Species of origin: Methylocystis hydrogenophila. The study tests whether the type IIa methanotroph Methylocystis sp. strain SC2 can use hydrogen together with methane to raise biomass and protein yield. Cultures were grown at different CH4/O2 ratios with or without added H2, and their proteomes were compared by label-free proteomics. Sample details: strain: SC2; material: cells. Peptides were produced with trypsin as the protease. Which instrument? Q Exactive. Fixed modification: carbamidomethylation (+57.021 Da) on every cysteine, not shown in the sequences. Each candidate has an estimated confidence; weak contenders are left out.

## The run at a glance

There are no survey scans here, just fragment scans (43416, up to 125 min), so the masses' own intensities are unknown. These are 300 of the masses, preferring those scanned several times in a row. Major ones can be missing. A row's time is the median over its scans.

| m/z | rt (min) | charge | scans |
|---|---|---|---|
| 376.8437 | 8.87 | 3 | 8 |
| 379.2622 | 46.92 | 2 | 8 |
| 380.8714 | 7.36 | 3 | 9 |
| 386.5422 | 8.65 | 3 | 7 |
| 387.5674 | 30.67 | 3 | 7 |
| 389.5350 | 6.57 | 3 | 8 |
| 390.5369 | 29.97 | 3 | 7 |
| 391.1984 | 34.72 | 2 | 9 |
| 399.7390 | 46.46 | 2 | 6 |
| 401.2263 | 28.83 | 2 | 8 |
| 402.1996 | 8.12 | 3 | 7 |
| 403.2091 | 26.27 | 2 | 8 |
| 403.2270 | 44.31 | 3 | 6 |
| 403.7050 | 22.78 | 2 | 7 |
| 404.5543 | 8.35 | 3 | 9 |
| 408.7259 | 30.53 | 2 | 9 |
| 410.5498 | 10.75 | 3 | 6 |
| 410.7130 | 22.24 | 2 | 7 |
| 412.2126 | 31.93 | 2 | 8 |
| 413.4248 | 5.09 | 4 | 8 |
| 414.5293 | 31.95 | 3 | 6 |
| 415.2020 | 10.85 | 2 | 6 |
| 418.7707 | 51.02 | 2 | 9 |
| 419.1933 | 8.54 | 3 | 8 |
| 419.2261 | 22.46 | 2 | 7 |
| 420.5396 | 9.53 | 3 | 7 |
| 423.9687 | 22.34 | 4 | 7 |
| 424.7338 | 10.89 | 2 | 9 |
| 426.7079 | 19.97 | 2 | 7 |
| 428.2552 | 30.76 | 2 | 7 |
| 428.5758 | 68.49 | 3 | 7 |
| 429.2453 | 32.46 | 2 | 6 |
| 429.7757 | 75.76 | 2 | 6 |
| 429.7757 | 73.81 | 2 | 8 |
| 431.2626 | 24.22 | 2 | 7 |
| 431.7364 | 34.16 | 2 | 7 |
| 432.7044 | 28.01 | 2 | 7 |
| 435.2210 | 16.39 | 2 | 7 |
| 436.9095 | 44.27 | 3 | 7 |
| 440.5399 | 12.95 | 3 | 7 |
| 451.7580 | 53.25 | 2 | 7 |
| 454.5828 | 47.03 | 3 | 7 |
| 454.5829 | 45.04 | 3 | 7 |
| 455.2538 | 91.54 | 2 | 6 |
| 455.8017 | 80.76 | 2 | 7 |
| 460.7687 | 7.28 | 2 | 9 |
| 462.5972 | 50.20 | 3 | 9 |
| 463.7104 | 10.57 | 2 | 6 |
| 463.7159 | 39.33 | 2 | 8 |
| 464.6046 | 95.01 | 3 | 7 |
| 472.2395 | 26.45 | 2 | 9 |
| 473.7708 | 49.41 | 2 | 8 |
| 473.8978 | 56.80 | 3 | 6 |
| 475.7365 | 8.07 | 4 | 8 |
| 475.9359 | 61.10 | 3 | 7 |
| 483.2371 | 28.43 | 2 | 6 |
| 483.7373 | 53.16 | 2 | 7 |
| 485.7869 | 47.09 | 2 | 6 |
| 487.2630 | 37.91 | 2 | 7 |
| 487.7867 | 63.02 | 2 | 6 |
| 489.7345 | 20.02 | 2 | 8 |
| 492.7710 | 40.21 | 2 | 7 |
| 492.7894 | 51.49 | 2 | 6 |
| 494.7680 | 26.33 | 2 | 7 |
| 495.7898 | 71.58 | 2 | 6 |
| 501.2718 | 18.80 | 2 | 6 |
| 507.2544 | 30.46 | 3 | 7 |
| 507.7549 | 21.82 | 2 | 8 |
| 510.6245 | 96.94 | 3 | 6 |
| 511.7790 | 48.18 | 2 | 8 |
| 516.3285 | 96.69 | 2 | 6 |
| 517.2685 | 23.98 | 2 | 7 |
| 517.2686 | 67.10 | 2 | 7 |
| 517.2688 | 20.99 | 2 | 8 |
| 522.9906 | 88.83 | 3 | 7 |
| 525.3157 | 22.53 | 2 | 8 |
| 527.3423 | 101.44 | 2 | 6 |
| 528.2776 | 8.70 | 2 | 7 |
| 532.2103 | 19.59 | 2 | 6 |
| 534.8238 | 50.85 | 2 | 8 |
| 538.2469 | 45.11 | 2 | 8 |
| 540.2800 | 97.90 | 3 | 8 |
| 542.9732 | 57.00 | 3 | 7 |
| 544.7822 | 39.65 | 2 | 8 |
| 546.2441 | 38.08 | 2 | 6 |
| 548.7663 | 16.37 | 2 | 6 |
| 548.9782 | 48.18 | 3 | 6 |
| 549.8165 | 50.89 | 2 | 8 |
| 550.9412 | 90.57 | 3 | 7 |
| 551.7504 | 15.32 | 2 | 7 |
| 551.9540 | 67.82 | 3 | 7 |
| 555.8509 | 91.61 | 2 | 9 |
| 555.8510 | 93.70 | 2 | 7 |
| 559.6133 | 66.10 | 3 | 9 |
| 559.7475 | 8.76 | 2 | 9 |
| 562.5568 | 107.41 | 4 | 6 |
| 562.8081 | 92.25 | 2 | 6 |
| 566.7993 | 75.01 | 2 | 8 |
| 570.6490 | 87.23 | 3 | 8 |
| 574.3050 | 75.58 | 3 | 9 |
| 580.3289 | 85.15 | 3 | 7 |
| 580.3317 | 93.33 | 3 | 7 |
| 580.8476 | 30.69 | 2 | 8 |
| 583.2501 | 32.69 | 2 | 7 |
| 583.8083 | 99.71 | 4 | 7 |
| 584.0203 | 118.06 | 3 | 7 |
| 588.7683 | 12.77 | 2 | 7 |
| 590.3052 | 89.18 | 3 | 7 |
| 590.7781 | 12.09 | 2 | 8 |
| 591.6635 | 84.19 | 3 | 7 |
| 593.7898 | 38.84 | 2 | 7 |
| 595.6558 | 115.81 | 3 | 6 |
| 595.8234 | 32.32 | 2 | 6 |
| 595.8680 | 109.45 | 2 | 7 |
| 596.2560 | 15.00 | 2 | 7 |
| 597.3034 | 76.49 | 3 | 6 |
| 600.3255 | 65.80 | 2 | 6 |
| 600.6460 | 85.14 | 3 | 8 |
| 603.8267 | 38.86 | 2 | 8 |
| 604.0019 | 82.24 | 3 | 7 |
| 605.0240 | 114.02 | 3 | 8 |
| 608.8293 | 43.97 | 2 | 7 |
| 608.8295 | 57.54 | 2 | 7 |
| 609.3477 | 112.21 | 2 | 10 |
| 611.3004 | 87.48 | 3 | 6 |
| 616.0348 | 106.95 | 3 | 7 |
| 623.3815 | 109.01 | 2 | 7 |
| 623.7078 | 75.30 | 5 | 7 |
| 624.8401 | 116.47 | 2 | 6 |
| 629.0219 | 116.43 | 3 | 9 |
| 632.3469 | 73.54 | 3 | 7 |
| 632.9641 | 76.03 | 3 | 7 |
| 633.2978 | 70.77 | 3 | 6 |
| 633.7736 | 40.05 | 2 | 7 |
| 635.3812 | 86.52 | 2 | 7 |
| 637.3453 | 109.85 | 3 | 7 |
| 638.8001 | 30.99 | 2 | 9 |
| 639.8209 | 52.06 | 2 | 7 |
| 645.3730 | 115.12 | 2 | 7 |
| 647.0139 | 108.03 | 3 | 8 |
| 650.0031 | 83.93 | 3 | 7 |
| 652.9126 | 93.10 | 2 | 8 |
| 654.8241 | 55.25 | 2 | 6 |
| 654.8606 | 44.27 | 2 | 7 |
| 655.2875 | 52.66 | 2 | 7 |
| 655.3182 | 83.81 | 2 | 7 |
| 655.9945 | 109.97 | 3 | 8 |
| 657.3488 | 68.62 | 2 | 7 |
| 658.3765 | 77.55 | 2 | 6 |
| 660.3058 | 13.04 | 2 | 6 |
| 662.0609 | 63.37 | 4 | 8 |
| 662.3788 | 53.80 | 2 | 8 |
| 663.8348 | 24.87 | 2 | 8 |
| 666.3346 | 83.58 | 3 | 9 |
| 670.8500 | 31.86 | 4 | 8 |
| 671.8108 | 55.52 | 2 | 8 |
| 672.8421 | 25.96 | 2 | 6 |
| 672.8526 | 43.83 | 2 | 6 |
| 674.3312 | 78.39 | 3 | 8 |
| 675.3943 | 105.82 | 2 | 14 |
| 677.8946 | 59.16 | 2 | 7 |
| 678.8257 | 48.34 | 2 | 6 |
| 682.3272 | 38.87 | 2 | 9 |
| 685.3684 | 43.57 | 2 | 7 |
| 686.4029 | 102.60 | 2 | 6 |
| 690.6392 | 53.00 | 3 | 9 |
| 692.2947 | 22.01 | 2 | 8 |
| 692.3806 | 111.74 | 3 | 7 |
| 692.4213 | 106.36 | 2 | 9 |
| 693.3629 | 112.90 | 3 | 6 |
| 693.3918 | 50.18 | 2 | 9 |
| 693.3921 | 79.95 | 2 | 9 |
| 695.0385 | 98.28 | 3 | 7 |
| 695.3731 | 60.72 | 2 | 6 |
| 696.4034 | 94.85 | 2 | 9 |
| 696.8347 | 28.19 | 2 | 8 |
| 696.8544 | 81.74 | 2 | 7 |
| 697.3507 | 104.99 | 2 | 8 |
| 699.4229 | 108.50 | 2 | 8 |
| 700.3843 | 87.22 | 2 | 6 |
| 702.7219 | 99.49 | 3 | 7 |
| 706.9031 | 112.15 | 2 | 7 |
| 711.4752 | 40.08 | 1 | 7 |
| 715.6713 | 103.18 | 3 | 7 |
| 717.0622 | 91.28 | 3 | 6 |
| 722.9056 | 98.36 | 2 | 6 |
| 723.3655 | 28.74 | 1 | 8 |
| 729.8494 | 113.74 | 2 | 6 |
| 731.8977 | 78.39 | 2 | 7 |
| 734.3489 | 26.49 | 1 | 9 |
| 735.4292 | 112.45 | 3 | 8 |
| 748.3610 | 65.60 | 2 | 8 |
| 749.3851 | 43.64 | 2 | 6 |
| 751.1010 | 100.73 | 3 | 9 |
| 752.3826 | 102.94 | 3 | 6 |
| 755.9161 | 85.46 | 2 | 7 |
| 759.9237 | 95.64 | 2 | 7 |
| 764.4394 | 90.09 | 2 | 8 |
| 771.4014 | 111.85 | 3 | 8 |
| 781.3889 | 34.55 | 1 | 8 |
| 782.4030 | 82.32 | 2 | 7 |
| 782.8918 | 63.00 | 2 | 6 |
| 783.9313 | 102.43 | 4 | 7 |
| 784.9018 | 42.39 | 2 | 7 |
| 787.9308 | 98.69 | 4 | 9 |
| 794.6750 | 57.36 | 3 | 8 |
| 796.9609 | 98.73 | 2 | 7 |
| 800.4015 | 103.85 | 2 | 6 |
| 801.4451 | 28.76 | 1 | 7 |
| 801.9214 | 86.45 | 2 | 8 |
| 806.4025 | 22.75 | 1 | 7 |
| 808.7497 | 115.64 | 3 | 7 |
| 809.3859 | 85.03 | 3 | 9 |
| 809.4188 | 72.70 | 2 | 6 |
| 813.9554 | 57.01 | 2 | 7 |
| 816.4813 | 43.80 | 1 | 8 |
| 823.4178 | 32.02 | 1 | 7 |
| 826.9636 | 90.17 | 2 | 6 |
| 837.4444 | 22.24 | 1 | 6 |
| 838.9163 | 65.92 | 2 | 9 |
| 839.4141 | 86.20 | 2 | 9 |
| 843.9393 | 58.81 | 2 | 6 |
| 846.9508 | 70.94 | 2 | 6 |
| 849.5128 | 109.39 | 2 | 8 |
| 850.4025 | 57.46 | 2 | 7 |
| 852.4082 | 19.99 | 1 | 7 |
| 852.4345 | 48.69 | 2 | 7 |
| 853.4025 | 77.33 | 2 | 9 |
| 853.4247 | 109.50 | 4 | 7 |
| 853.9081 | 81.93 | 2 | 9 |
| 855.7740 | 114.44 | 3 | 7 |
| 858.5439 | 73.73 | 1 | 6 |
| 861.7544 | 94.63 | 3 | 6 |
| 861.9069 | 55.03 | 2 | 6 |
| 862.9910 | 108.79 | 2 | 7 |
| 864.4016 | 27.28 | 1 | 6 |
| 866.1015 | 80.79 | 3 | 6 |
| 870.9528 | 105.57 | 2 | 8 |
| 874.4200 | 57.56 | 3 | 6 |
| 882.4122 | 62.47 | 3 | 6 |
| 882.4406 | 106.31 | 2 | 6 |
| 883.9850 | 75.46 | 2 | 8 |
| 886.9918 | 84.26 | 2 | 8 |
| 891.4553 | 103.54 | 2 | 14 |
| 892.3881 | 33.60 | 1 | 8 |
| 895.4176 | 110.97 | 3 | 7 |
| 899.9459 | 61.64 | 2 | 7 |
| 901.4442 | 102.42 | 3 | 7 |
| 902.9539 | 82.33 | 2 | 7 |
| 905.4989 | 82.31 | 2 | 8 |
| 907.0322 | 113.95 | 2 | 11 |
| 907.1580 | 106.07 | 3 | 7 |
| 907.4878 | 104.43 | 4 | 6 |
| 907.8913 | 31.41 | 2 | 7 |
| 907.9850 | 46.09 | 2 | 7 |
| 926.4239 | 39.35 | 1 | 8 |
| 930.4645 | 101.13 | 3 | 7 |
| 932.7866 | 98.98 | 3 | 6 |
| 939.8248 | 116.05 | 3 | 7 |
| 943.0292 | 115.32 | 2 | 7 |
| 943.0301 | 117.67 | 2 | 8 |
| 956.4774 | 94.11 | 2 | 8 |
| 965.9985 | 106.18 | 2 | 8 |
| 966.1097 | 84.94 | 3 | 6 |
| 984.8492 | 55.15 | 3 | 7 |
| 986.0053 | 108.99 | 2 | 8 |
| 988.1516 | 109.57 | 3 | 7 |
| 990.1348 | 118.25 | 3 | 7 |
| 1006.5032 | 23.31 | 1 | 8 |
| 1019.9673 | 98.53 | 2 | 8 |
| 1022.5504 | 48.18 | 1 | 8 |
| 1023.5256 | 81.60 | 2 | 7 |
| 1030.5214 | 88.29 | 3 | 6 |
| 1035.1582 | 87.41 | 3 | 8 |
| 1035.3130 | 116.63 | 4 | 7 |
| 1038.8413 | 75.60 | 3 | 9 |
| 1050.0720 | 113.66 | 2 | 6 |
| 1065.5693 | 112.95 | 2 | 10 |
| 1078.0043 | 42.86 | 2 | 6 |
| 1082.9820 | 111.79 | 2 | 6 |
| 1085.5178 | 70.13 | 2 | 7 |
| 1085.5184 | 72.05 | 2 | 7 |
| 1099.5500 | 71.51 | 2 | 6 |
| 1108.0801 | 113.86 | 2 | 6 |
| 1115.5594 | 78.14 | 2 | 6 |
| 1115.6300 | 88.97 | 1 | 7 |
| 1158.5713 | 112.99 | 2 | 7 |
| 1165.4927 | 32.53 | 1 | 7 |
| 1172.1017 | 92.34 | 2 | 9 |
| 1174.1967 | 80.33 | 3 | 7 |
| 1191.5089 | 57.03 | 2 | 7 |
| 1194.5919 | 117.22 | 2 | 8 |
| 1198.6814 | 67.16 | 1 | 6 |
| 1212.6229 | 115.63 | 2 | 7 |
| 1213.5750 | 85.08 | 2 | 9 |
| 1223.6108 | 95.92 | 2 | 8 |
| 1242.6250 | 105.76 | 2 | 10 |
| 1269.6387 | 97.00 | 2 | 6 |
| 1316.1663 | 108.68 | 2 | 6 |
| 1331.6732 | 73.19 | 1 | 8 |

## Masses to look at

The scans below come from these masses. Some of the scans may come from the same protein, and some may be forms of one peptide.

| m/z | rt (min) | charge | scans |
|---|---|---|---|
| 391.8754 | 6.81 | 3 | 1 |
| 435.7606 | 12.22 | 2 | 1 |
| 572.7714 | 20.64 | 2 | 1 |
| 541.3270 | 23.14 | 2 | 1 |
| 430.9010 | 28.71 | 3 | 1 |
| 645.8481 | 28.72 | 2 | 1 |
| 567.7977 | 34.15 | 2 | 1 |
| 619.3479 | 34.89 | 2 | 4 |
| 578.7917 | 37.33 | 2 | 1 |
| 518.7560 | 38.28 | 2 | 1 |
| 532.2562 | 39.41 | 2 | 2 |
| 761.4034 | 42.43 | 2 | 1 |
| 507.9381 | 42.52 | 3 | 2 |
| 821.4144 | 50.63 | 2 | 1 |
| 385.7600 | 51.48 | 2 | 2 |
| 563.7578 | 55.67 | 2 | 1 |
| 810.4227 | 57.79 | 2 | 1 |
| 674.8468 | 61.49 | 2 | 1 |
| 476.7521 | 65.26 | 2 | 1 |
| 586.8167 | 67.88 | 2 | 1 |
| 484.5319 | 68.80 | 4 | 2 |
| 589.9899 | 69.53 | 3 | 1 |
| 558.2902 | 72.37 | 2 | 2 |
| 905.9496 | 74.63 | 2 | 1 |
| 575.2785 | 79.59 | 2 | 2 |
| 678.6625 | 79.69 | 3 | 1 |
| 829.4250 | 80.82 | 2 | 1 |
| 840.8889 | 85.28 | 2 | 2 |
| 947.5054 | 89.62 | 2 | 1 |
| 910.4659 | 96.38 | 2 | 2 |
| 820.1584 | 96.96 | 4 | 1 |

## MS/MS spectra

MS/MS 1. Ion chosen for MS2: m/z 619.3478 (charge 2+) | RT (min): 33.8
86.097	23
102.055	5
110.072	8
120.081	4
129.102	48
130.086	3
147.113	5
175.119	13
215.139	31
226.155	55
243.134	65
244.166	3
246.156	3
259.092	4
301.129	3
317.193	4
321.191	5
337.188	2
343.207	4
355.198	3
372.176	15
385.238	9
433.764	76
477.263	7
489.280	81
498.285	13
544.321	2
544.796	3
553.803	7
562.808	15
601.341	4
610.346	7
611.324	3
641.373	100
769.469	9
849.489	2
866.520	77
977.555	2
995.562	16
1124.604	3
Fragment matches: no ion series assigned
Top hit: no peptide assigned

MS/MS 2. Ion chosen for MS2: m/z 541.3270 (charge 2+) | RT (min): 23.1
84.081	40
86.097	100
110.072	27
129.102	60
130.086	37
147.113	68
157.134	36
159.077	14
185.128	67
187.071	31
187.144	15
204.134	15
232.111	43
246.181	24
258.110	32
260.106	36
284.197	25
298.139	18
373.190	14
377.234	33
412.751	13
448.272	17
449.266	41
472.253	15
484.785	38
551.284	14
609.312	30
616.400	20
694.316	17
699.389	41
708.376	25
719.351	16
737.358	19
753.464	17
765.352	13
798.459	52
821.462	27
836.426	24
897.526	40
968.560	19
Fragment matches: 147.113 y1; 204.134 y2; 699.389 y7; 798.459 y8; 897.526 y9; 449.266 y9++; 968.560 y10; 484.785 y10++; 185.128 b2; 284.197 b3; 129.102 y1-H2O; 130.086 y1-NH3; 157.134 a2; 84.081 immonium K-NH3; 86.097 immonium L/I
Top hit: IAVVGRPNAGK (0.99)
Protein: GTPase Der (der, A0ABX6EN24, Methylocystis rosea)
Probably mixed in: CVIVHEAPR (2+), giving 260.106 b2; 373.190 b3; 472.253 y4; 609.312 y5; 708.376 y6; 821.462 y7

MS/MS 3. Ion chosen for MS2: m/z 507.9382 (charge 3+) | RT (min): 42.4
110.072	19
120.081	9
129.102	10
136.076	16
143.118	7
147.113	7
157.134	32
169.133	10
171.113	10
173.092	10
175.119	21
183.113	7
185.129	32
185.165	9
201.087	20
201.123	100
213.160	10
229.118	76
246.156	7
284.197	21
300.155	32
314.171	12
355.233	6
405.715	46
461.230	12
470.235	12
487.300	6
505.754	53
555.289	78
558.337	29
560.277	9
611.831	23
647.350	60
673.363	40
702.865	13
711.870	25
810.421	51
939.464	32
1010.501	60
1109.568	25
Fragment matches: 175.119 y1; 246.156 y2; 487.300 y4; 558.337 y5; 673.363 y6; 810.421 y7; 405.715 y7++; 939.464 y8; 470.235 y8++; 1010.501 y9; 505.754 y9++; 1109.568 y10; 555.289 y10++; 611.831 y11++; 647.350 y12++; 711.870 y13++; 229.118 b2; 300.155 b3; 461.230 y8-H2O++; 702.865 y13-H2O++; 201.123 a2; 143.118 int VA-CO; 157.134 int AI-CO; 171.113 int VA; 173.092 int EA-CO; 185.129 int AI; 185.165 int IV-CO; 201.087 int EA; 213.160 int IV; 284.197 int AIV; 314.171 int EAI; 355.233 int AIVA; 110.072 immonium H
Top hit: VEAIVAEHDAQLAR (0.99)
Protein: DUF3526 domain-containing protein (F7D13_08465, A0ABX6EHZ3, Methylocystis rosea)

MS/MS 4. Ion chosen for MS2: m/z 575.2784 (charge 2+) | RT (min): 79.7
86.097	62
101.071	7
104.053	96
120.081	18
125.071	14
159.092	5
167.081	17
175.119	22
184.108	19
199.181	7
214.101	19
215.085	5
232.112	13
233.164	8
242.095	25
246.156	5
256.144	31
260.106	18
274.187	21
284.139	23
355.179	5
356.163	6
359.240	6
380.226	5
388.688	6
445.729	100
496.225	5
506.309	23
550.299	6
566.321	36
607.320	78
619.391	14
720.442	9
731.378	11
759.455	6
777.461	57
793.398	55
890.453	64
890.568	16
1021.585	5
Fragment matches: 175.119 y1; 274.187 y2; 550.299 y4; 607.320 y5; 793.398 y6; 890.453 y7; 445.729 y7++; 260.106 b3; 388.688 y6-NH3++; 242.095 b3-H2O; 101.071 a2; 232.112 a3; 256.144 int PW-CO; 284.139 int PW; 104.053 immonium M; 120.081 immonium F; 159.092 immonium W
Top hit: AGMPWGFEVR (0.99)
Protein: Lytic murein transglycosylase (F7D13_13310, A0ABX6ELF0, Methylocystis rosea)

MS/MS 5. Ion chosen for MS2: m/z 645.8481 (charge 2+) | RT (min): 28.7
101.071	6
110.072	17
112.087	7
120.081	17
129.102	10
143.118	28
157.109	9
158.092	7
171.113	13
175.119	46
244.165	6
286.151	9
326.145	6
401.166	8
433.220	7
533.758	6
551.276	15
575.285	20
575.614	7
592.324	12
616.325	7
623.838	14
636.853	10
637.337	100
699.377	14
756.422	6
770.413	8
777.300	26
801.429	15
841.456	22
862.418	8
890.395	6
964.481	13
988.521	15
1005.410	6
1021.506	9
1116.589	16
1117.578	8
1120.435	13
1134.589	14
Fragment matches: 175.119 y1; 592.324 y5; 1021.506 y9; 1134.589 y10; 699.377 b6; 770.413 b7; 841.456 b8; 988.521 b9; 1116.589 b10; 157.109 y1-H2O; 158.092 y1-NH3; 286.151 y2-NH3; 433.220 y3-NH3; 637.337 precursor-NH3++; 101.071 immonium Q; 112.087 immonium R-NH3; 120.081 immonium F
Top hit: RLATQEAAFQR (0.99)
Protein: DUF3526 domain-containing protein (F7D13_08465, A0ABX6EHZ3, Methylocystis rosea)

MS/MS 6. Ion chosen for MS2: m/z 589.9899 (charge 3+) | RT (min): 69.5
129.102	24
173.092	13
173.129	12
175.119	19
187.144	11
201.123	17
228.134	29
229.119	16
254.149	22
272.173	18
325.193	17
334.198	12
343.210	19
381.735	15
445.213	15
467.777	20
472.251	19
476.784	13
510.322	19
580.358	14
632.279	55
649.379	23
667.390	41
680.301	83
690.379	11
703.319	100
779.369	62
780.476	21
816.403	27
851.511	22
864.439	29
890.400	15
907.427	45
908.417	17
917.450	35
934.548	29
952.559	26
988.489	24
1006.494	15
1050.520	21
Fragment matches: 175.119 y1; 272.173 y2; 343.210 y3; 472.251 y4; 632.279 y5; 703.319 y6; 816.403 y7; 917.450 y8; 988.489 y9; 580.358 b5; 667.390 b6; 334.198 b6++; 780.476 b7; 851.511 b8; 952.559 b9; 476.784 b9++; 649.379 b6-H2O; 325.193 b6-H2O++; 381.735 b7-H2O++; 934.548 b9-H2O; 467.777 b9-H2O++; 173.129 int SL-CO; 201.123 int SL; 228.134 int VQ
Top hit: RPVVQSLATLACEAPR (0.99)
Protein: Lytic murein transglycosylase (F7D13_13310, A0ABX6ELF0, Methylocystis rosea)
Probably mixed in: ATVQVGMMWR (2+), giving 173.092 b2; 680.301 y5; 779.369 y6; 907.427 y7; 1006.494 y8

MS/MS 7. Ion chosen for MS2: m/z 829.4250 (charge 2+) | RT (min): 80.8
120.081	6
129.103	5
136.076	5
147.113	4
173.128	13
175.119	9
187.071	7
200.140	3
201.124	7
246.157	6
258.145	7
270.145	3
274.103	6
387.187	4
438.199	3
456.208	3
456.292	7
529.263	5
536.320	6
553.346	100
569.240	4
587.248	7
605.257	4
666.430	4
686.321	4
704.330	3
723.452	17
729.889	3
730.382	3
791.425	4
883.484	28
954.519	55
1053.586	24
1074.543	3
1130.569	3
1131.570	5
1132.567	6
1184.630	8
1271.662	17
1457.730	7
Fragment matches: 175.119 y1; 246.157 y2; 456.292 y4; 553.346 y5; 666.430 y6; 723.452 y7; 883.484 y8; 954.519 y9; 1053.586 y10; 1184.630 y11; 1271.662 y12; 1457.730 y14; 201.124 b2; 258.145 b3; 387.187 b4; 605.257 b6; 704.330 b7; 536.320 y5-NH3; 456.208 b5-H2O; 587.248 b6-H2O; 686.321 b7-H2O; 173.128 a2; 187.071 int GE; 274.103 int GES
Top hit: SLGESMVACGIPPLAR (0.99)
Protein: Inositol-1-monophosphatase (F7D13_15490, A0ABX6EKJ7, Methylocystis rosea)

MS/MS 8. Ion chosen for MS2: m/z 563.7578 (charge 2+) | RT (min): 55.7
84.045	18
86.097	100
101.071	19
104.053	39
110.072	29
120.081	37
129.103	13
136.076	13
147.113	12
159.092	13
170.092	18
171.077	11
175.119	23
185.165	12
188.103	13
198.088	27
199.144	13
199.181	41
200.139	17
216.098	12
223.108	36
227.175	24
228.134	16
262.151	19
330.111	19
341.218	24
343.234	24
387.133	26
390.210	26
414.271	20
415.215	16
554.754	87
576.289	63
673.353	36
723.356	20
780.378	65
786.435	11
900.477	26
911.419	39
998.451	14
Fragment matches: 175.119 y1; 262.151 y2; 390.210 y3; 576.289 y4; 723.356 y5; 780.378 y6; 911.419 y7; 998.451 y8; 216.098 b2; 198.088 b2-H2O; 330.111 b3-NH3; 387.133 b4-NH3; 101.071 a1; 188.103 a2; 554.754 precursor-H2O++; 84.045 immonium Q-NH3; 104.053 immonium M; 120.081 immonium F; 159.092 immonium W
Top hit: QSMGFWQSR (0.99)
Protein: Lytic murein transglycosylase (F7D13_13310, A0ABX6ELF0, Methylocystis rosea)

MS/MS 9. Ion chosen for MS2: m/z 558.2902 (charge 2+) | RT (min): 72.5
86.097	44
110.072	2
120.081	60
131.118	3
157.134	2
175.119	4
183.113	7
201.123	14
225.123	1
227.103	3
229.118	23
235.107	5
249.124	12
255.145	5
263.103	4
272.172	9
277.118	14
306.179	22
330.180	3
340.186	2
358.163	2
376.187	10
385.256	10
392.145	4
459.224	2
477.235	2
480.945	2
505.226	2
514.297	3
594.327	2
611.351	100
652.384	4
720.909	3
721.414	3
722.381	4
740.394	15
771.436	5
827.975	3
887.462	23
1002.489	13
Fragment matches: 175.119 y1; 272.172 y2; 385.256 y3; 514.297 y4; 611.351 y5; 306.179 y5++; 740.394 y6; 887.462 y7; 1002.489 y8; 229.118 b2; 376.187 b3; 505.226 b4; 255.145 y2-NH3; 594.327 y5-NH3; 722.381 y6-H2O; 201.123 a2; 477.235 a4; 227.103 int EP; 235.107 int DF-CO; 249.124 int FE-CO; 263.103 int DF; 277.118 int FE; 340.186 int PEL; 392.145 int DFE; 86.097 immonium L/I; 120.081 immonium F
Top hit: LDFEPELPR (0.99)
Protein: ETC complex I subunit (EHO51_07040, A0A3G8M3J5, Methylocystis rosea)

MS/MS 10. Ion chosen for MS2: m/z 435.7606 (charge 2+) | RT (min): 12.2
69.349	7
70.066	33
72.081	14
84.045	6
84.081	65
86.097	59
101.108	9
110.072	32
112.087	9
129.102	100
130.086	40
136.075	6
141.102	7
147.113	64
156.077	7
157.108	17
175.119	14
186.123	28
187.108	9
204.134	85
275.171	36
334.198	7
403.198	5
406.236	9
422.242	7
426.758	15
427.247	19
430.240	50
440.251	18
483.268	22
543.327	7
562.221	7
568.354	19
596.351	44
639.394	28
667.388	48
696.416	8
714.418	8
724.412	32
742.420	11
Fragment matches: 147.113 y1; 204.134 y2; 275.171 y3; 714.418 y8; 483.268 b5; 596.351 b6; 667.388 b7; 334.198 b7++; 724.412 b8; 129.102 y1-H2O; 130.086 y1-NH3; 186.123 y2-H2O; 187.108 y2-NH3; 568.354 a6; 639.394 a7; 696.416 a8; 426.758 precursor-H2O++; 427.247 precursor-NH3++; 440.251 int PSAAL; 70.066 immonium P; 84.081 immonium K-NH3; 86.097 immonium L/I; 101.108 immonium K; 112.087 immonium R-NH3
Top hit: RPSAALAGK (0.99)
Protein: DUF3526 domain-containing protein (F7D13_08465, A0ABX6EHZ3, Methylocystis rosea)

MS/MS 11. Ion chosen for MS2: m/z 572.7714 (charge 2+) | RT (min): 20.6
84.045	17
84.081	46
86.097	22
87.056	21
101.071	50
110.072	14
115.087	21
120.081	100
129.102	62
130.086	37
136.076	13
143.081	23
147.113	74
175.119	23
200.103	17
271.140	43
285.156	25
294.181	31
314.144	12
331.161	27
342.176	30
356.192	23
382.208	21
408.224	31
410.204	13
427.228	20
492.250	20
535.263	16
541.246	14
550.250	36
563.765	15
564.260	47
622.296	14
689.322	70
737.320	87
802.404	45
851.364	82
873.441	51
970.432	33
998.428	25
Fragment matches: 147.113 y1; 294.181 y2; 408.224 y3; 535.263 b5; 622.296 b6; 737.320 b7; 851.364 b8; 998.428 b9; 129.102 y1-H2O; 130.086 y1-NH3; 970.432 y9-H2O; 563.765 precursor-H2O++; 564.260 precursor-NH3++; 84.081 immonium K-NH3; 87.056 immonium N; 120.081 immonium F; 136.076 immonium Y
Top hit: RGASYSDNFK (0.99)
Protein: ETC complex I subunit (EHO51_07040, A0A3G8M3J5, Methylocystis rosea)
Probably mixed in: AAQAIDAEQAR (2+), giving 143.081 b2; 175.119 y1; 271.140 b3; 342.176 b4; 689.322 y6; 802.404 y7; 873.441 y8

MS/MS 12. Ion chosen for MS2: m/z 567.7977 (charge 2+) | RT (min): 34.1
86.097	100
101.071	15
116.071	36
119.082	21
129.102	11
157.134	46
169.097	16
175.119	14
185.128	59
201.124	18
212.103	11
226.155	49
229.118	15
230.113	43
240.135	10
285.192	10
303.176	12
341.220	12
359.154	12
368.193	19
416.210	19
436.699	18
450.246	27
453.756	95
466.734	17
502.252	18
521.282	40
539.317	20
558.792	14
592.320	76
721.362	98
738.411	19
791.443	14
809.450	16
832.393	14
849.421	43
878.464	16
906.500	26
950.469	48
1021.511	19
Against scan 5, this peptide measures about 156.10 Da lighter. The peaks in common include scan 5's y1, y5 and y9.
Fragment matches: 175.119 y1; 303.176 y2; 450.246 y3; 521.282 y4; 592.320 y5; 721.362 y6; 849.421 y7; 950.469 y8; 1021.511 y9; 185.128 b2; 832.393 y7-NH3; 416.210 y7-H2O++; 466.734 y8-H2O++; 502.252 y9-H2O++; 157.134 a2; 558.792 precursor-H2O++; 212.103 int TQ-H2O; 230.113 int TQ; 359.154 int TQE; 86.097 immonium L/I; 101.071 immonium Q
Top hit: LATQEAAFQR (0.99)
Protein: DUF3526 domain-containing protein (F7D13_08465, A0ABX6EHZ3, Methylocystis rosea)

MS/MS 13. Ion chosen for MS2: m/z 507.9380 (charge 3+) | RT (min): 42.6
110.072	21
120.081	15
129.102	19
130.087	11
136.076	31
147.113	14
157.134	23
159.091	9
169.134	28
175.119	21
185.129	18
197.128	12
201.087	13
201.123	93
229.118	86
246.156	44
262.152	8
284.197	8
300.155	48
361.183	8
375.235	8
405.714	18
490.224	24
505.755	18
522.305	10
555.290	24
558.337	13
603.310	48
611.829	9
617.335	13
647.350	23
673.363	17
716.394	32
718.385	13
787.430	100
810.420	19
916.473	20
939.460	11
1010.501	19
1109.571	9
Same precursor as scan 3 and at about the same time. Shared peaks include scan 3's y7++, y8, y9, y9++, y10, y10++, y11++ and y12++.
Fragment matches: 175.119 y1; 246.156 y2; 558.337 y5; 673.363 y6; 810.420 y7; 405.714 y7++; 939.460 y8; 1010.501 y9; 505.755 y9++; 1109.571 y10; 555.290 y10++; 611.829 y11++; 647.350 y12++; 229.118 b2; 300.155 b3; 201.123 a2; 157.134 int AI-CO; 185.129 int AI; 201.087 int EA; 284.197 int AIV; 110.072 immonium H
Top hit: VEAIVAEHDAQLAR (0.99)
Protein: DUF3526 domain-containing protein (F7D13_08465, A0ABX6EHZ3, Methylocystis rosea)

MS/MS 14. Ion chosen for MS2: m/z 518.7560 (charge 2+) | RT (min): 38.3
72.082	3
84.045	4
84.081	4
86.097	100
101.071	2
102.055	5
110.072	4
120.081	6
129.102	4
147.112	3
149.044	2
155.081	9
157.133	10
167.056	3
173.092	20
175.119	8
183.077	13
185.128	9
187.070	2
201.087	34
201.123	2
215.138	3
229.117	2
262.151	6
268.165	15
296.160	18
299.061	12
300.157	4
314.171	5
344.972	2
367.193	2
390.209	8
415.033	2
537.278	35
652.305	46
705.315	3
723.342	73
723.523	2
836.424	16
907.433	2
Fragment matches: 175.119 y1; 262.151 y2; 390.209 y3; 537.278 y4; 652.305 y5; 723.342 y6; 836.424 y7; 201.087 b2; 314.171 b3; 183.077 b2-H2O; 296.160 b3-H2O; 367.193 b4-H2O; 102.055 a1; 173.092 a2; 157.133 int AI-CO; 185.128 int AI; 187.070 int AD; 300.157 int IAD; 84.045 immonium E-H2O; 86.097 immonium L/I; 101.071 immonium Q; 120.081 immonium F
Top hit: EAIADFQSR (0.99)
Protein: Lytic murein transglycosylase (F7D13_13310, A0ABX6ELF0, Methylocystis rosea)

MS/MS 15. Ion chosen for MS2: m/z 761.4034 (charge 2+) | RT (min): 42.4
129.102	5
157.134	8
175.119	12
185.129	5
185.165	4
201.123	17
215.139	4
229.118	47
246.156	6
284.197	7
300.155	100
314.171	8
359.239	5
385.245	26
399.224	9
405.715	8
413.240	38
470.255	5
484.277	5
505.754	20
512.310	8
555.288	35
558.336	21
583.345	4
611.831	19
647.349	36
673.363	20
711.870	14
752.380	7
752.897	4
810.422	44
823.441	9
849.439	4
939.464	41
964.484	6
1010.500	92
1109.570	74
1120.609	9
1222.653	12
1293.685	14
The same neutral mass as scan 13, in a different charge state and at about the same time. Shared peaks include scan 13's y7++, y8, y9, y9++, y10, y10++, y11++ and y12++.
Fragment matches: 175.119 y1; 246.156 y2; 359.239 y3; 558.336 y5; 673.363 y6; 810.422 y7; 405.715 y7++; 939.464 y8; 1010.500 y9; 505.754 y9++; 1109.570 y10; 555.288 y10++; 1222.653 y11; 611.831 y11++; 1293.685 y12; 647.349 y12++; 711.870 y13++; 229.118 b2; 300.155 b3; 413.240 b4; 512.310 b5; 583.345 b6; 849.439 b8; 201.123 a2; 385.245 a4; 752.897 precursor-NH3++; 157.134 int AI-CO; 185.129 int AI; 284.197 int AIV; 314.171 int EAI
Top hit: VEAIVAEHDAQLAR (0.99)
Protein: DUF3526 domain-containing protein (F7D13_08465, A0ABX6EHZ3, Methylocystis rosea)

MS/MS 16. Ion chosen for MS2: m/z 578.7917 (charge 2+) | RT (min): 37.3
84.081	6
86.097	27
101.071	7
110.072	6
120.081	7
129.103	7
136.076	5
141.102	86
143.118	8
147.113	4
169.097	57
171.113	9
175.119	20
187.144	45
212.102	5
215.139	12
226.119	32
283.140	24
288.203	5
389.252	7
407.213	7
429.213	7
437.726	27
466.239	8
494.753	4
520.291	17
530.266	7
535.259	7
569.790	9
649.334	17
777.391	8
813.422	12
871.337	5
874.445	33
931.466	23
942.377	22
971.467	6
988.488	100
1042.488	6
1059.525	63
Fragment matches: 175.119 y1; 288.203 y2; 389.252 y3; 520.291 y4; 649.334 y5; 777.391 y6; 874.445 y7; 437.726 y7++; 931.466 y8; 466.239 y8++; 988.488 y9; 1059.525 y10; 530.266 y10++; 169.097 b2; 226.119 b3; 283.140 b4; 429.213 y7-NH3++; 971.467 y9-NH3; 141.102 a2; 569.790 precursor-H2O++; 187.144 int TL-CO; 212.102 int GGP; 215.139 int TL; 86.097 immonium L/I; 101.071 immonium Q
Top hit: PAGGPQEMTLR (0.99)
Protein: DUF3526 domain-containing protein (F7D13_08465, A0ABX6EHZ3, Methylocystis rosea)

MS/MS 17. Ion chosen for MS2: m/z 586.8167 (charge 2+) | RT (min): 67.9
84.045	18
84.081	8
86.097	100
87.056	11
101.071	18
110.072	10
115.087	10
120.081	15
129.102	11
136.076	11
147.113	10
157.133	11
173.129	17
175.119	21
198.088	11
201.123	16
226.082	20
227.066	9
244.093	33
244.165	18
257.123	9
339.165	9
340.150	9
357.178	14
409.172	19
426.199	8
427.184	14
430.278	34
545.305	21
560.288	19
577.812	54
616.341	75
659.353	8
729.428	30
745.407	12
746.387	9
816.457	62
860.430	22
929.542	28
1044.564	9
Fragment matches: 175.119 y1; 430.278 y4; 545.305 y5; 616.341 y6; 729.428 y7; 816.457 y8; 929.542 y9; 1044.564 y10; 244.093 b2; 357.178 b3; 226.082 b2-H2O; 227.066 b2-NH3; 339.165 b3-H2O; 340.150 b3-NH3; 426.199 b4-H2O; 427.184 b4-NH3; 101.071 a1; 577.812 precursor-H2O++; 173.129 int LS-CO; 201.123 int LS; 84.045 immonium Q-NH3; 86.097 immonium L/I
Top hit: QDLSIADLAAR (0.99)
Protein: GTPase Der (der, A0ABX6EN24, Methylocystis rosea)
Probably mixed in: AANLSDQVVNSVMANPK (3+), giving 147.113 y1; 244.165 y2; 257.123 b3; 560.288 y5; 659.353 y6; 746.387 y7; 860.430 y8

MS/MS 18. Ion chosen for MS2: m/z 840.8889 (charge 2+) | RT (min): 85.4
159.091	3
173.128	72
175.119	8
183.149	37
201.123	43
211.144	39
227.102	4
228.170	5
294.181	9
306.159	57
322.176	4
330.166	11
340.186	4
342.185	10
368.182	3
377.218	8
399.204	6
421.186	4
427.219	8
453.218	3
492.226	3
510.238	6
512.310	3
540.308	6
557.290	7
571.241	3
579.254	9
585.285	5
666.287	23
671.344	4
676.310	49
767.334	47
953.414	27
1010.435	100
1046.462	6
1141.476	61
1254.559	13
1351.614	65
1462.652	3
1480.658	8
Fragment matches: no ion series assigned
Top hit: not identified

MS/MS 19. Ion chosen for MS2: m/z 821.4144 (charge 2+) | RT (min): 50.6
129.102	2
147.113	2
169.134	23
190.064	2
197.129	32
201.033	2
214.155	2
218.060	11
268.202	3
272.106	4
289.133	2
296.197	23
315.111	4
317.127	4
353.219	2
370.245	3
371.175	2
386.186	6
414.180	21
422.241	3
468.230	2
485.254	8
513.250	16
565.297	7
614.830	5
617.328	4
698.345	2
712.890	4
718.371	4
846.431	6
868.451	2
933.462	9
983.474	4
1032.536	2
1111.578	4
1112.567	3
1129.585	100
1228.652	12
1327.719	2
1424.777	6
Fragment matches: 147.113 y1; 617.328 y6; 718.371 y7; 846.431 y9; 933.462 y10; 1032.536 y11; 1129.585 y12; 565.297 y12++; 1228.652 y13; 614.830 y13++; 1327.719 y14; 1424.777 y15; 712.890 y15++; 218.060 b2; 315.111 b3; 414.180 b4; 513.250 b5; 129.102 y1-H2O; 1111.578 y12-H2O; 1112.567 y12-NH3; 190.064 a2; 386.186 a4; 485.254 a5; 169.134 int PV-CO; 197.129 int PV; 296.197 int PVV
Top hit: GCPVVPVSGATGQGLDK (0.99)
Protein: GTPase Der (der, A0ABX6EN24, Methylocystis rosea)

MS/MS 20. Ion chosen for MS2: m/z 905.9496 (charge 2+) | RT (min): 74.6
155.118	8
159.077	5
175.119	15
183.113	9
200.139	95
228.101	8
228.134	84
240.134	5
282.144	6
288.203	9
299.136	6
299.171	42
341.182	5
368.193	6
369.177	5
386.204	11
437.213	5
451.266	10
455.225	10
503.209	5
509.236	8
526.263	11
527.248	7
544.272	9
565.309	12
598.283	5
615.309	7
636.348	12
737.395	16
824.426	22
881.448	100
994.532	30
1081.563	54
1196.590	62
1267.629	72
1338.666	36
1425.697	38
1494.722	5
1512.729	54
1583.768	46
Fragment matches: 175.119 y1; 288.203 y2; 451.266 y3; 565.309 y4; 636.348 y5; 737.395 y6; 824.426 y7; 881.448 y8; 994.532 y9; 1081.563 y10; 1196.590 y11; 1267.629 y12; 1338.666 y13; 1425.697 y14; 1512.729 y15; 1583.768 y16; 228.134 b2; 299.171 b3; 386.204 b4; 544.272 b6; 615.309 b7; 1494.722 y15-H2O; 282.144 b3-NH3; 368.193 b4-H2O; 369.177 b4-NH3; 455.225 b5-H2O; 526.263 b6-H2O; 527.248 b6-NH3; 598.283 b7-NH3; 200.139 a2; 159.077 int AS
Top hit: NIASSAADSLGSTANYLR (0.99)
Protein: a variant or close relative of Lytic murein transglycosylase (F7D13_13310, A0ABX6ELF0, Methylocystis rosea)

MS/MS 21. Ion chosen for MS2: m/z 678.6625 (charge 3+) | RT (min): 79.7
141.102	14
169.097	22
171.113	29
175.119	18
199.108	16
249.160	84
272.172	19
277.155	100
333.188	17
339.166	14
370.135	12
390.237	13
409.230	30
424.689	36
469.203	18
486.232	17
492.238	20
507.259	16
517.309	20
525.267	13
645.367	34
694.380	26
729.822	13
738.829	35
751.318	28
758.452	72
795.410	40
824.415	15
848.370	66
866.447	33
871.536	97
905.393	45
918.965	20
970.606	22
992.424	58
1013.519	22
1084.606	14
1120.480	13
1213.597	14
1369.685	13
Fragment matches: 175.119 y1; 492.238 y3; 751.318 y6; 848.370 y7; 424.689 y7++; 905.393 y8; 992.424 y9; 1120.480 y10; 738.829 y14++; 277.155 b2; 390.237 b3; 729.822 y14-H2O++; 249.160 a2; 141.102 int PA-CO; 169.097 int PA; 525.267 int PAPSAT
Top hit: IYLPAPSATQSGPGSDMWR (0.99)
Protein: ETC complex I subunit (EHO51_07040, A0A3G8M3J5, Methylocystis rosea)

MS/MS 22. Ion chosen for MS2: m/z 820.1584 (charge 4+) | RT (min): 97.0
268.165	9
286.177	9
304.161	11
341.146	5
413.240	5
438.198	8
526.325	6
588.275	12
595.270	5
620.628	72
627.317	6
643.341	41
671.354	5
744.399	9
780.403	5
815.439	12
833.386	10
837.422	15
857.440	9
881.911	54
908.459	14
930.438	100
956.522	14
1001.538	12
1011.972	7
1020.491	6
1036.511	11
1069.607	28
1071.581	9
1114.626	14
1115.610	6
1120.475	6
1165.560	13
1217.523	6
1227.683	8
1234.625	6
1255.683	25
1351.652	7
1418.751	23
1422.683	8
Fragment matches: 304.161 y2; 643.341 y5; 780.403 y6; 837.422 y7; 908.459 y8; 1036.511 y9; 1165.560 y10; 1351.652 y11; 1422.683 y12; 833.386 y15++; 881.911 y16++; 588.275 y16+++; 930.438 y17++; 620.628 y17+++; 1011.972 y18++; 286.177 b3; 956.522 b9; 1069.607 b10; 1255.683 b11; 1418.751 b12; 268.165 b3-H2O; 1227.683 a11; 341.146 int PGAD; 438.198 int PPGAD
Top hit: ALTLGYTHVLWYPPGADAWEQAGHPLEER (0.99)
Protein: PQQ-dependent catabolism-associated CXXCW motif protein (EHO51_13090, A0A3G8M914, Methylocystis rosea)

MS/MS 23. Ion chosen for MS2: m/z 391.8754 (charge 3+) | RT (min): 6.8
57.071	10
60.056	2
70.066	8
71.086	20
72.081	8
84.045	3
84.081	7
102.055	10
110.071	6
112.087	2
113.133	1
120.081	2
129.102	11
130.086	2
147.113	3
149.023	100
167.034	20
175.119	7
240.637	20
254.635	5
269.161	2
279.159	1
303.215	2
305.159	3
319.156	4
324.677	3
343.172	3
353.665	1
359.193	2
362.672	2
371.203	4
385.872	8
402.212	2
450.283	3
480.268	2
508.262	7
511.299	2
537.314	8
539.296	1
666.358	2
Fragment matches: 175.119 y1; 303.215 y2; 450.283 y3; 537.314 y4; 269.161 y4++; 666.358 y5; 402.212 y6++; 371.203 b3; 508.262 b4; 254.635 b4++; 319.156 b5++; 362.672 b6++; 324.677 y5-H2O++; 353.665 b6-H2O++; 480.268 a4; 385.872 precursor-H2O+++; 72.081 immonium V; 84.045 immonium E-H2O; 84.081 immonium K-NH3; 102.055 immonium E; 110.071 immonium H; 112.087 immonium R-NH3; 120.081 immonium F
Top hit: VRDHESFKR (0.99)
Protein: Inositol-1-monophosphatase (F7D13_15490, A0ABX6EKJ7, Methylocystis rosea)

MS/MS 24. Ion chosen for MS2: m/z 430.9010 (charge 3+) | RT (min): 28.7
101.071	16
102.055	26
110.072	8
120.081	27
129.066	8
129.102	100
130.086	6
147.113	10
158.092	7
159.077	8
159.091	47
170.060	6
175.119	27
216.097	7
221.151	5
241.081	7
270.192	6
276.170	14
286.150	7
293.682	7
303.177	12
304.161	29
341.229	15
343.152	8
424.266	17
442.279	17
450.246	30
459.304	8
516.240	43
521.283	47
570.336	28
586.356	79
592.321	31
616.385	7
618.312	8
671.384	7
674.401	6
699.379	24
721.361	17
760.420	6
The same neutral mass as scan 5, in a different charge state and at about the same time. The peaks in common include scan 5's b6, y1 and y5.
Fragment matches: 175.119 y1; 303.177 y2; 450.246 y3; 521.283 y4; 592.321 y5; 721.361 y6; 270.192 b2; 341.229 b3; 442.279 b4; 570.336 b5; 699.379 b6; 158.092 y1-NH3; 286.150 y2-NH3; 424.266 b4-H2O; 671.384 a6; 101.071 immonium Q; 102.055 immonium E; 120.081 immonium F
Top hit: RLATQEAAFQR (0.99)
Protein: DUF3526 domain-containing protein (F7D13_08465, A0ABX6EHZ3, Methylocystis rosea)

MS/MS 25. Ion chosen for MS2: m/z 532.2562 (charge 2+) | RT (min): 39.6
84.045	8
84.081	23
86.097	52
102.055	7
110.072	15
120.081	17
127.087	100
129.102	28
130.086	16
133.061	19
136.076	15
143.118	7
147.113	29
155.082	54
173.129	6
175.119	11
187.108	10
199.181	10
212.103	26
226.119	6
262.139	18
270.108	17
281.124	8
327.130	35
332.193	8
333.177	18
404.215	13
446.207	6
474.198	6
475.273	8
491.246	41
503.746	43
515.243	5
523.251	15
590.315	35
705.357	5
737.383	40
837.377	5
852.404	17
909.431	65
Fragment matches: 147.113 y1; 262.139 y2; 333.177 y3; 404.215 y4; 491.246 y5; 590.315 y6; 737.383 y7; 852.404 y8; 909.431 y9; 503.746 y10++; 155.082 b2; 212.103 b3; 327.130 b4; 474.198 b5; 129.102 y1-H2O; 130.086 y1-NH3; 127.087 a2; 523.251 precursor-H2O++; 187.108 int VS; 270.108 int PGD; 84.081 immonium K-NH3; 120.081 immonium F
Top hit: GPGDFVSAADK (0.99)
Protein: Inositol-1-monophosphatase (F7D13_15490, A0ABX6EKJ7, Methylocystis rosea)

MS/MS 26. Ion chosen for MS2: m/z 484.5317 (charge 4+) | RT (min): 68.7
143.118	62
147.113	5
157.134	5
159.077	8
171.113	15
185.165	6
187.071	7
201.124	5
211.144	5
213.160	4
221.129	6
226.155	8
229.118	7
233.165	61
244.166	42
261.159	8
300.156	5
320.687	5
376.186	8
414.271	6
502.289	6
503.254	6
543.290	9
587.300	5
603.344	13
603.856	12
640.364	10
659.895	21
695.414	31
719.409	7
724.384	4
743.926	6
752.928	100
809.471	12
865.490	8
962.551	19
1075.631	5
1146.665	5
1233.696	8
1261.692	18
Fragment matches: 147.113 y1; 244.166 y2; 414.271 y4; 640.364 y6; 320.687 y6++; 659.895 y12++; 695.414 y13++; 752.928 y14++; 502.289 y14+++; 809.471 y15++; 171.113 b2; 226.155 y2-H2O; 743.926 y14-H2O++; 143.118 a2; 159.077 int DA-CO; 187.071 int DA; 201.124 int LS; 211.144 int LP; 229.118 int ID; 233.165 int FI-CO; 261.159 int FI; 300.156 int IDA; 376.186 int FID
Top hit: AVFIDALSRPPKPEGLPK (0.99)
Protein: PQQ-dependent catabolism-associated CXXCW motif protein (EHO51_13090, A0A3G8M914, Methylocystis rosea)

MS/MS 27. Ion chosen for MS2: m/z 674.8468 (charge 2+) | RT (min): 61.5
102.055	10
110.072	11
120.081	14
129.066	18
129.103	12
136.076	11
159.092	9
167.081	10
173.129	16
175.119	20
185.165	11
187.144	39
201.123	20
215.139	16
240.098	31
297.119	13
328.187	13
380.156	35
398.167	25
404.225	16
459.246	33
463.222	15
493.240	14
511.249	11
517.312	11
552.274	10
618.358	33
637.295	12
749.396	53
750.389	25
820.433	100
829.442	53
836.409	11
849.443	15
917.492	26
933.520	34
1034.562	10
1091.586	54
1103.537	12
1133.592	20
Fragment matches: 175.119 y1; 404.225 y4; 517.312 y5; 618.358 y6; 749.396 y7; 820.433 y8; 933.520 y9; 1034.562 y10; 1091.586 y11; 1103.537 b11; 240.098 b2-H2O; 297.119 b3-H2O; 398.167 b4-H2O; 511.249 b5-H2O; 102.055 a1; 187.144 int TL-CO; 215.139 int TL
Top hit: EQGTLAMTLASAR (0.99)
Protein: DUF3526 domain-containing protein (F7D13_08465, A0ABX6EHZ3, Methylocystis rosea)

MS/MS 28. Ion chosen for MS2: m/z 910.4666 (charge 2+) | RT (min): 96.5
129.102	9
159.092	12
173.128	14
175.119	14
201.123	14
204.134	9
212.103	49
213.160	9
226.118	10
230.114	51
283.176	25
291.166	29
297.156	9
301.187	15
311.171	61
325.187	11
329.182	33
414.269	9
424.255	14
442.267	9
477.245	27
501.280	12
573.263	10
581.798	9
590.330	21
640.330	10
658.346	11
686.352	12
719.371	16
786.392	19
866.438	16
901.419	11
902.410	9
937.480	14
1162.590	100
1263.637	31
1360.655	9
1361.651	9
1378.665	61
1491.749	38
Fragment matches: 204.134 y2; 291.166 y3; 477.245 y4; 590.330 y5; 719.371 y6; 866.438 y7; 937.480 y8; 1162.590 y10; 581.798 y10++; 1263.637 y11; 1378.665 y12; 1491.749 y13; 230.114 b3; 329.182 b4; 442.267 b5; 658.346 b7; 129.102 y1-H2O; 1360.655 y12-H2O; 212.103 b3-H2O; 311.171 b4-H2O; 424.255 b5-H2O; 640.330 b7-H2O; 301.187 a4; 414.269 a5; 173.128 int TV-CO; 201.123 int TV; 213.160 int VL; 226.118 int PQ; 297.156 int PQA; 573.263 int PQAFE; 686.352 int PQAFEL; 159.092 immonium W; 1361.651 y12-H2O isotope
Top hit: GATVLDTPQAFELWSGK (0.99)
Protein: PQQ-dependent catabolism-associated CXXCW motif protein (EHO51_13090, A0A3G8M914, Methylocystis rosea)

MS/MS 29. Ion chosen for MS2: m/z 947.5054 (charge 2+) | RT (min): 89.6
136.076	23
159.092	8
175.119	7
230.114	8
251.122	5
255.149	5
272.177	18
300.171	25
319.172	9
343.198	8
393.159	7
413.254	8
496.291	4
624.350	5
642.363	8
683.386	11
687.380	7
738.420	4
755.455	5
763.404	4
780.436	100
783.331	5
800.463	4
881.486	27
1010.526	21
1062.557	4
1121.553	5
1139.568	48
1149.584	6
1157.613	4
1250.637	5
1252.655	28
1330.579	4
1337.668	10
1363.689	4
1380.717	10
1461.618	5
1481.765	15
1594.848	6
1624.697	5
Fragment matches: 175.119 y1; 319.172 y3; 683.386 y7; 780.436 y8; 881.486 y9; 1010.526 y10; 1139.568 y11; 1252.655 y12; 1380.717 y13; 1481.765 y14; 1594.848 y15; 300.171 b2; 413.254 b3; 642.363 b5; 755.455 b6; 763.404 y8-NH3; 1121.553 y11-H2O; 1363.689 y13-NH3; 496.291 b4-H2O; 624.350 b5-H2O; 738.420 b6-NH3; 272.177 a2; 230.114 int TQ; 343.198 int LTQ; 159.092 immonium W
Top hit: WLLTQIEETPPPAVSGR (0.99)
Protein: GTPase Der (der, A0ABX6EN24, Methylocystis rosea)

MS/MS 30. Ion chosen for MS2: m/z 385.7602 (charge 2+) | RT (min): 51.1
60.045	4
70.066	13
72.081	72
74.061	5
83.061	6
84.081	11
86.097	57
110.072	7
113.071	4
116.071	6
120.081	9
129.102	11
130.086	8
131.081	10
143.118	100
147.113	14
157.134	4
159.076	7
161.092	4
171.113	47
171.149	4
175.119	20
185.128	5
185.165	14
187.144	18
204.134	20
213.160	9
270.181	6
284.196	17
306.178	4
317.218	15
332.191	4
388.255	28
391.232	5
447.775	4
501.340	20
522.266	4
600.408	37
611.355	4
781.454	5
Fragment matches: 147.113 y1; 204.134 y2; 317.218 y3; 388.255 y4; 501.340 y5; 600.408 y6; 171.113 b2; 270.181 b3; 129.102 y1-H2O; 130.086 y1-NH3; 143.118 a2; 157.134 int IA-CO; 185.128 int IA; 185.165 int VI-CO; 213.160 int VI; 284.196 int VIA; 72.081 immonium V; 84.081 immonium K-NH3; 86.097 immonium L/I
Top hit: AVVIALGK (0.99)
Protein: GTPase Der (der, A0ABX6EN24, Methylocystis rosea)

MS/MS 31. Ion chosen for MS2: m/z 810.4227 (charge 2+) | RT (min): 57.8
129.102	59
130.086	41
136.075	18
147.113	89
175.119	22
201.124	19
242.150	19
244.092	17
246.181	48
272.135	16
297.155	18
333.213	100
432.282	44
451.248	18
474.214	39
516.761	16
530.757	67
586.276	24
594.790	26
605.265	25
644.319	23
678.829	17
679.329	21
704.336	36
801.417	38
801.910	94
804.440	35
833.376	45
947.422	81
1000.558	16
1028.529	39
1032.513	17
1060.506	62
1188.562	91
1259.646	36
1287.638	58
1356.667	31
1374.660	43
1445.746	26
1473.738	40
Fragment matches: 147.113 y1; 246.181 y2; 333.213 y3; 432.282 y4; 272.135 b2; 605.265 b5; 704.336 b6; 833.376 b7; 947.422 b8; 474.214 b8++; 1060.506 b9; 530.757 b9++; 1188.562 b10; 594.790 b10++; 1287.638 b11; 644.319 b11++; 1374.660 b12; 1473.738 b13; 129.102 y1-H2O; 130.086 y1-NH3; 586.276 b10-NH3++; 678.829 b12-H2O++; 679.329 b12-NH3++; 1032.513 a9; 1259.646 a11; 1445.746 a13; 801.417 precursor-H2O++; 801.910 precursor-NH3++; 242.150 int LQ; 244.092 int EN
Top hit: RDFGEVENLQVSVK (0.99)
Protein: Inositol-1-monophosphatase (F7D13_15490, A0ABX6EKJ7, Methylocystis rosea)

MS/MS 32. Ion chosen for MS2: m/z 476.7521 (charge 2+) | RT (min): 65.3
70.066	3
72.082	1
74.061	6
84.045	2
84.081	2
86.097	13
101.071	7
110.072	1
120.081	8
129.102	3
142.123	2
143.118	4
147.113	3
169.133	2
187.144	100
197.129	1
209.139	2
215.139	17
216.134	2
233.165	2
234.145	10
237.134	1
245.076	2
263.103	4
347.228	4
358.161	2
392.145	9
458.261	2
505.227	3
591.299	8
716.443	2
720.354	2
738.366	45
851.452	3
Fragment matches: 147.113 y1; 234.145 y2; 347.228 y3; 591.299 y5; 738.366 y6; 851.452 y7; 215.139 b2; 129.102 y1-H2O; 216.134 y2-H2O; 458.261 y4-H2O; 720.354 y6-H2O; 197.129 b2-H2O; 74.061 a1; 187.144 a2; 245.076 int DE; 263.103 int FD; 358.161 int DEL; 392.145 int FDE; 505.227 int LFDE; 84.045 immonium E-H2O; 84.081 immonium K-NH3; 86.097 immonium L/I; 120.081 immonium F
Top hit: TLFDELSK (0.99)
Protein: Inositol-1-monophosphatase (F7D13_15490, A0ABX6EKJ7, Methylocystis rosea)

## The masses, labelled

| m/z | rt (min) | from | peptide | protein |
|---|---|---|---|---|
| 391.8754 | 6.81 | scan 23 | VRDHESFKR | Inositol-1-monophosphatase (A0ABX6EKJ7) |
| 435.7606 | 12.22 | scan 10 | RPSAALAGK | DUF3526 domain-containing protein (A0ABX6EHZ3) |
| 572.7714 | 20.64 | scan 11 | RGASYSDNFK | ETC complex I subunit (A0A3G8M3J5) |
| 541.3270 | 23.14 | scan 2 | IAVVGRPNAGK | der |
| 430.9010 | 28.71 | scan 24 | RLATQEAAFQR | DUF3526 domain-containing protein (A0ABX6EHZ3) |
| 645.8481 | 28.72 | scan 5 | RLATQEAAFQR | DUF3526 domain-containing protein (A0ABX6EHZ3) |
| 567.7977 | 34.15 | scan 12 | LATQEAAFQR | DUF3526 domain-containing protein (A0ABX6EHZ3) |
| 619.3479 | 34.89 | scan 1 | unknown | - |
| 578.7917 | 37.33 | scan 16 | PAGGPQEMTLR | DUF3526 domain-containing protein (A0ABX6EHZ3) |
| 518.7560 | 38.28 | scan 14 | EAIADFQSR | Lytic murein transglycosylase (A0ABX6ELF0) |
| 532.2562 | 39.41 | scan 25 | GPGDFVSAADK | Inositol-1-monophosphatase (A0ABX6EKJ7) |
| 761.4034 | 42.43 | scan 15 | VEAIVAEHDAQLAR | DUF3526 domain-containing protein (A0ABX6EHZ3) |
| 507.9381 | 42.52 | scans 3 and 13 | VEAIVAEHDAQLAR | DUF3526 domain-containing protein (A0ABX6EHZ3) |
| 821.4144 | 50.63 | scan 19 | GCPVVPVSGATGQGLDK | der |
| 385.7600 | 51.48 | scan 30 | AVVIALGK | der |
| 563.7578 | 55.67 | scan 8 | QSMGFWQSR | Lytic murein transglycosylase (A0ABX6ELF0) |
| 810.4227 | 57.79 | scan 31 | RDFGEVENLQVSVK | Inositol-1-monophosphatase (A0ABX6EKJ7) |
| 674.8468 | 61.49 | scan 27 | EQGTLAMTLASAR | DUF3526 domain-containing protein (A0ABX6EHZ3) |
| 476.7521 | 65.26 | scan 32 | TLFDELSK | Inositol-1-monophosphatase (A0ABX6EKJ7) |
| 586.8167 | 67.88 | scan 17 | QDLSIADLAAR | der |
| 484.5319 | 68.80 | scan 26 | AVFIDALSRPPKPEGLPK | PQQ-dependent catabolism-associated CXXCW motif protein (A0A3G8M914) |
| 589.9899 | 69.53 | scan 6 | RPVVQSLATLACEAPR | Lytic murein transglycosylase (A0ABX6ELF0) |
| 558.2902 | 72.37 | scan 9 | LDFEPELPR | ETC complex I subunit (A0A3G8M3J5) |
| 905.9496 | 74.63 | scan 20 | NIASSAADSLGSTANYLR | a variant or close relative of Lytic murein transglycosylase (A0ABX6ELF0) |
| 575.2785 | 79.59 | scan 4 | AGMPWGFEVR | Lytic murein transglycosylase (A0ABX6ELF0) |
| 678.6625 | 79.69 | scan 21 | IYLPAPSATQSGPGSDMWR | ETC complex I subunit (A0A3G8M3J5) |
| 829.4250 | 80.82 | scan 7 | SLGESMVACGIPPLAR | Inositol-1-monophosphatase (A0ABX6EKJ7) |
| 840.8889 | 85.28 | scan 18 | unknown | - |
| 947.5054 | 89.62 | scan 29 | WLLTQIEETPPPAVSGR | der |
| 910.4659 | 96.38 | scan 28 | GATVLDTPQAFELWSGK | PQQ-dependent catabolism-associated CXXCW motif protein (A0A3G8M914) |
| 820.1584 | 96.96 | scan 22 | ALTLGYTHVLWYPPGADAWEQAGHPLEER | PQQ-dependent catabolism-associated CXXCW motif protein (A0A3G8M914) |

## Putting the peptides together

- Scans 2, 17, 19, 29 and 30: 5 peptides of GTPase Der (der, A0ABX6EN24, Methylocystis rosea). These scans cover residues 199-209, 295-305, 309-316, 343-359 and 383-399 of its 466 residues.
- Scans 3, 5, 10, 12, 13, 15, 16, 24 and 27: 6 peptides of DUF3526 domain-containing protein (F7D13_08465, A0ABX6EHZ3, Methylocystis rosea). These scans cover residues 191-212 and 344-379 of its 492 residues.
- Scans 4, 6, 8, 14 and 20: 5 peptides of Lytic murein transglycosylase (F7D13_13310, A0ABX6ELF0, Methylocystis rosea) or of its close relatives.
- Scans 7, 23, 25, 31 and 32: 5 peptides of Inositol-1-monophosphatase (F7D13_15490, A0ABX6EKJ7, Methylocystis rosea). These scans cover residues 23-47, 52-59 and 149-173 of its 263 residues.
- Scans 9, 11 and 21: 3 peptides of ETC complex I subunit (EHO51_07040, A0A3G8M3J5, Methylocystis rosea). These scans cover residues 5-32 and 84-93 of its 102 residues.
- Scans 22, 26 and 28: 3 peptides of PQQ-dependent catabolism-associated CXXCW motif protein (EHO51_13090, A0A3G8M914, Methylocystis rosea). These scans cover residues 51-67, 69-86 and 154-182 of its 188 residues.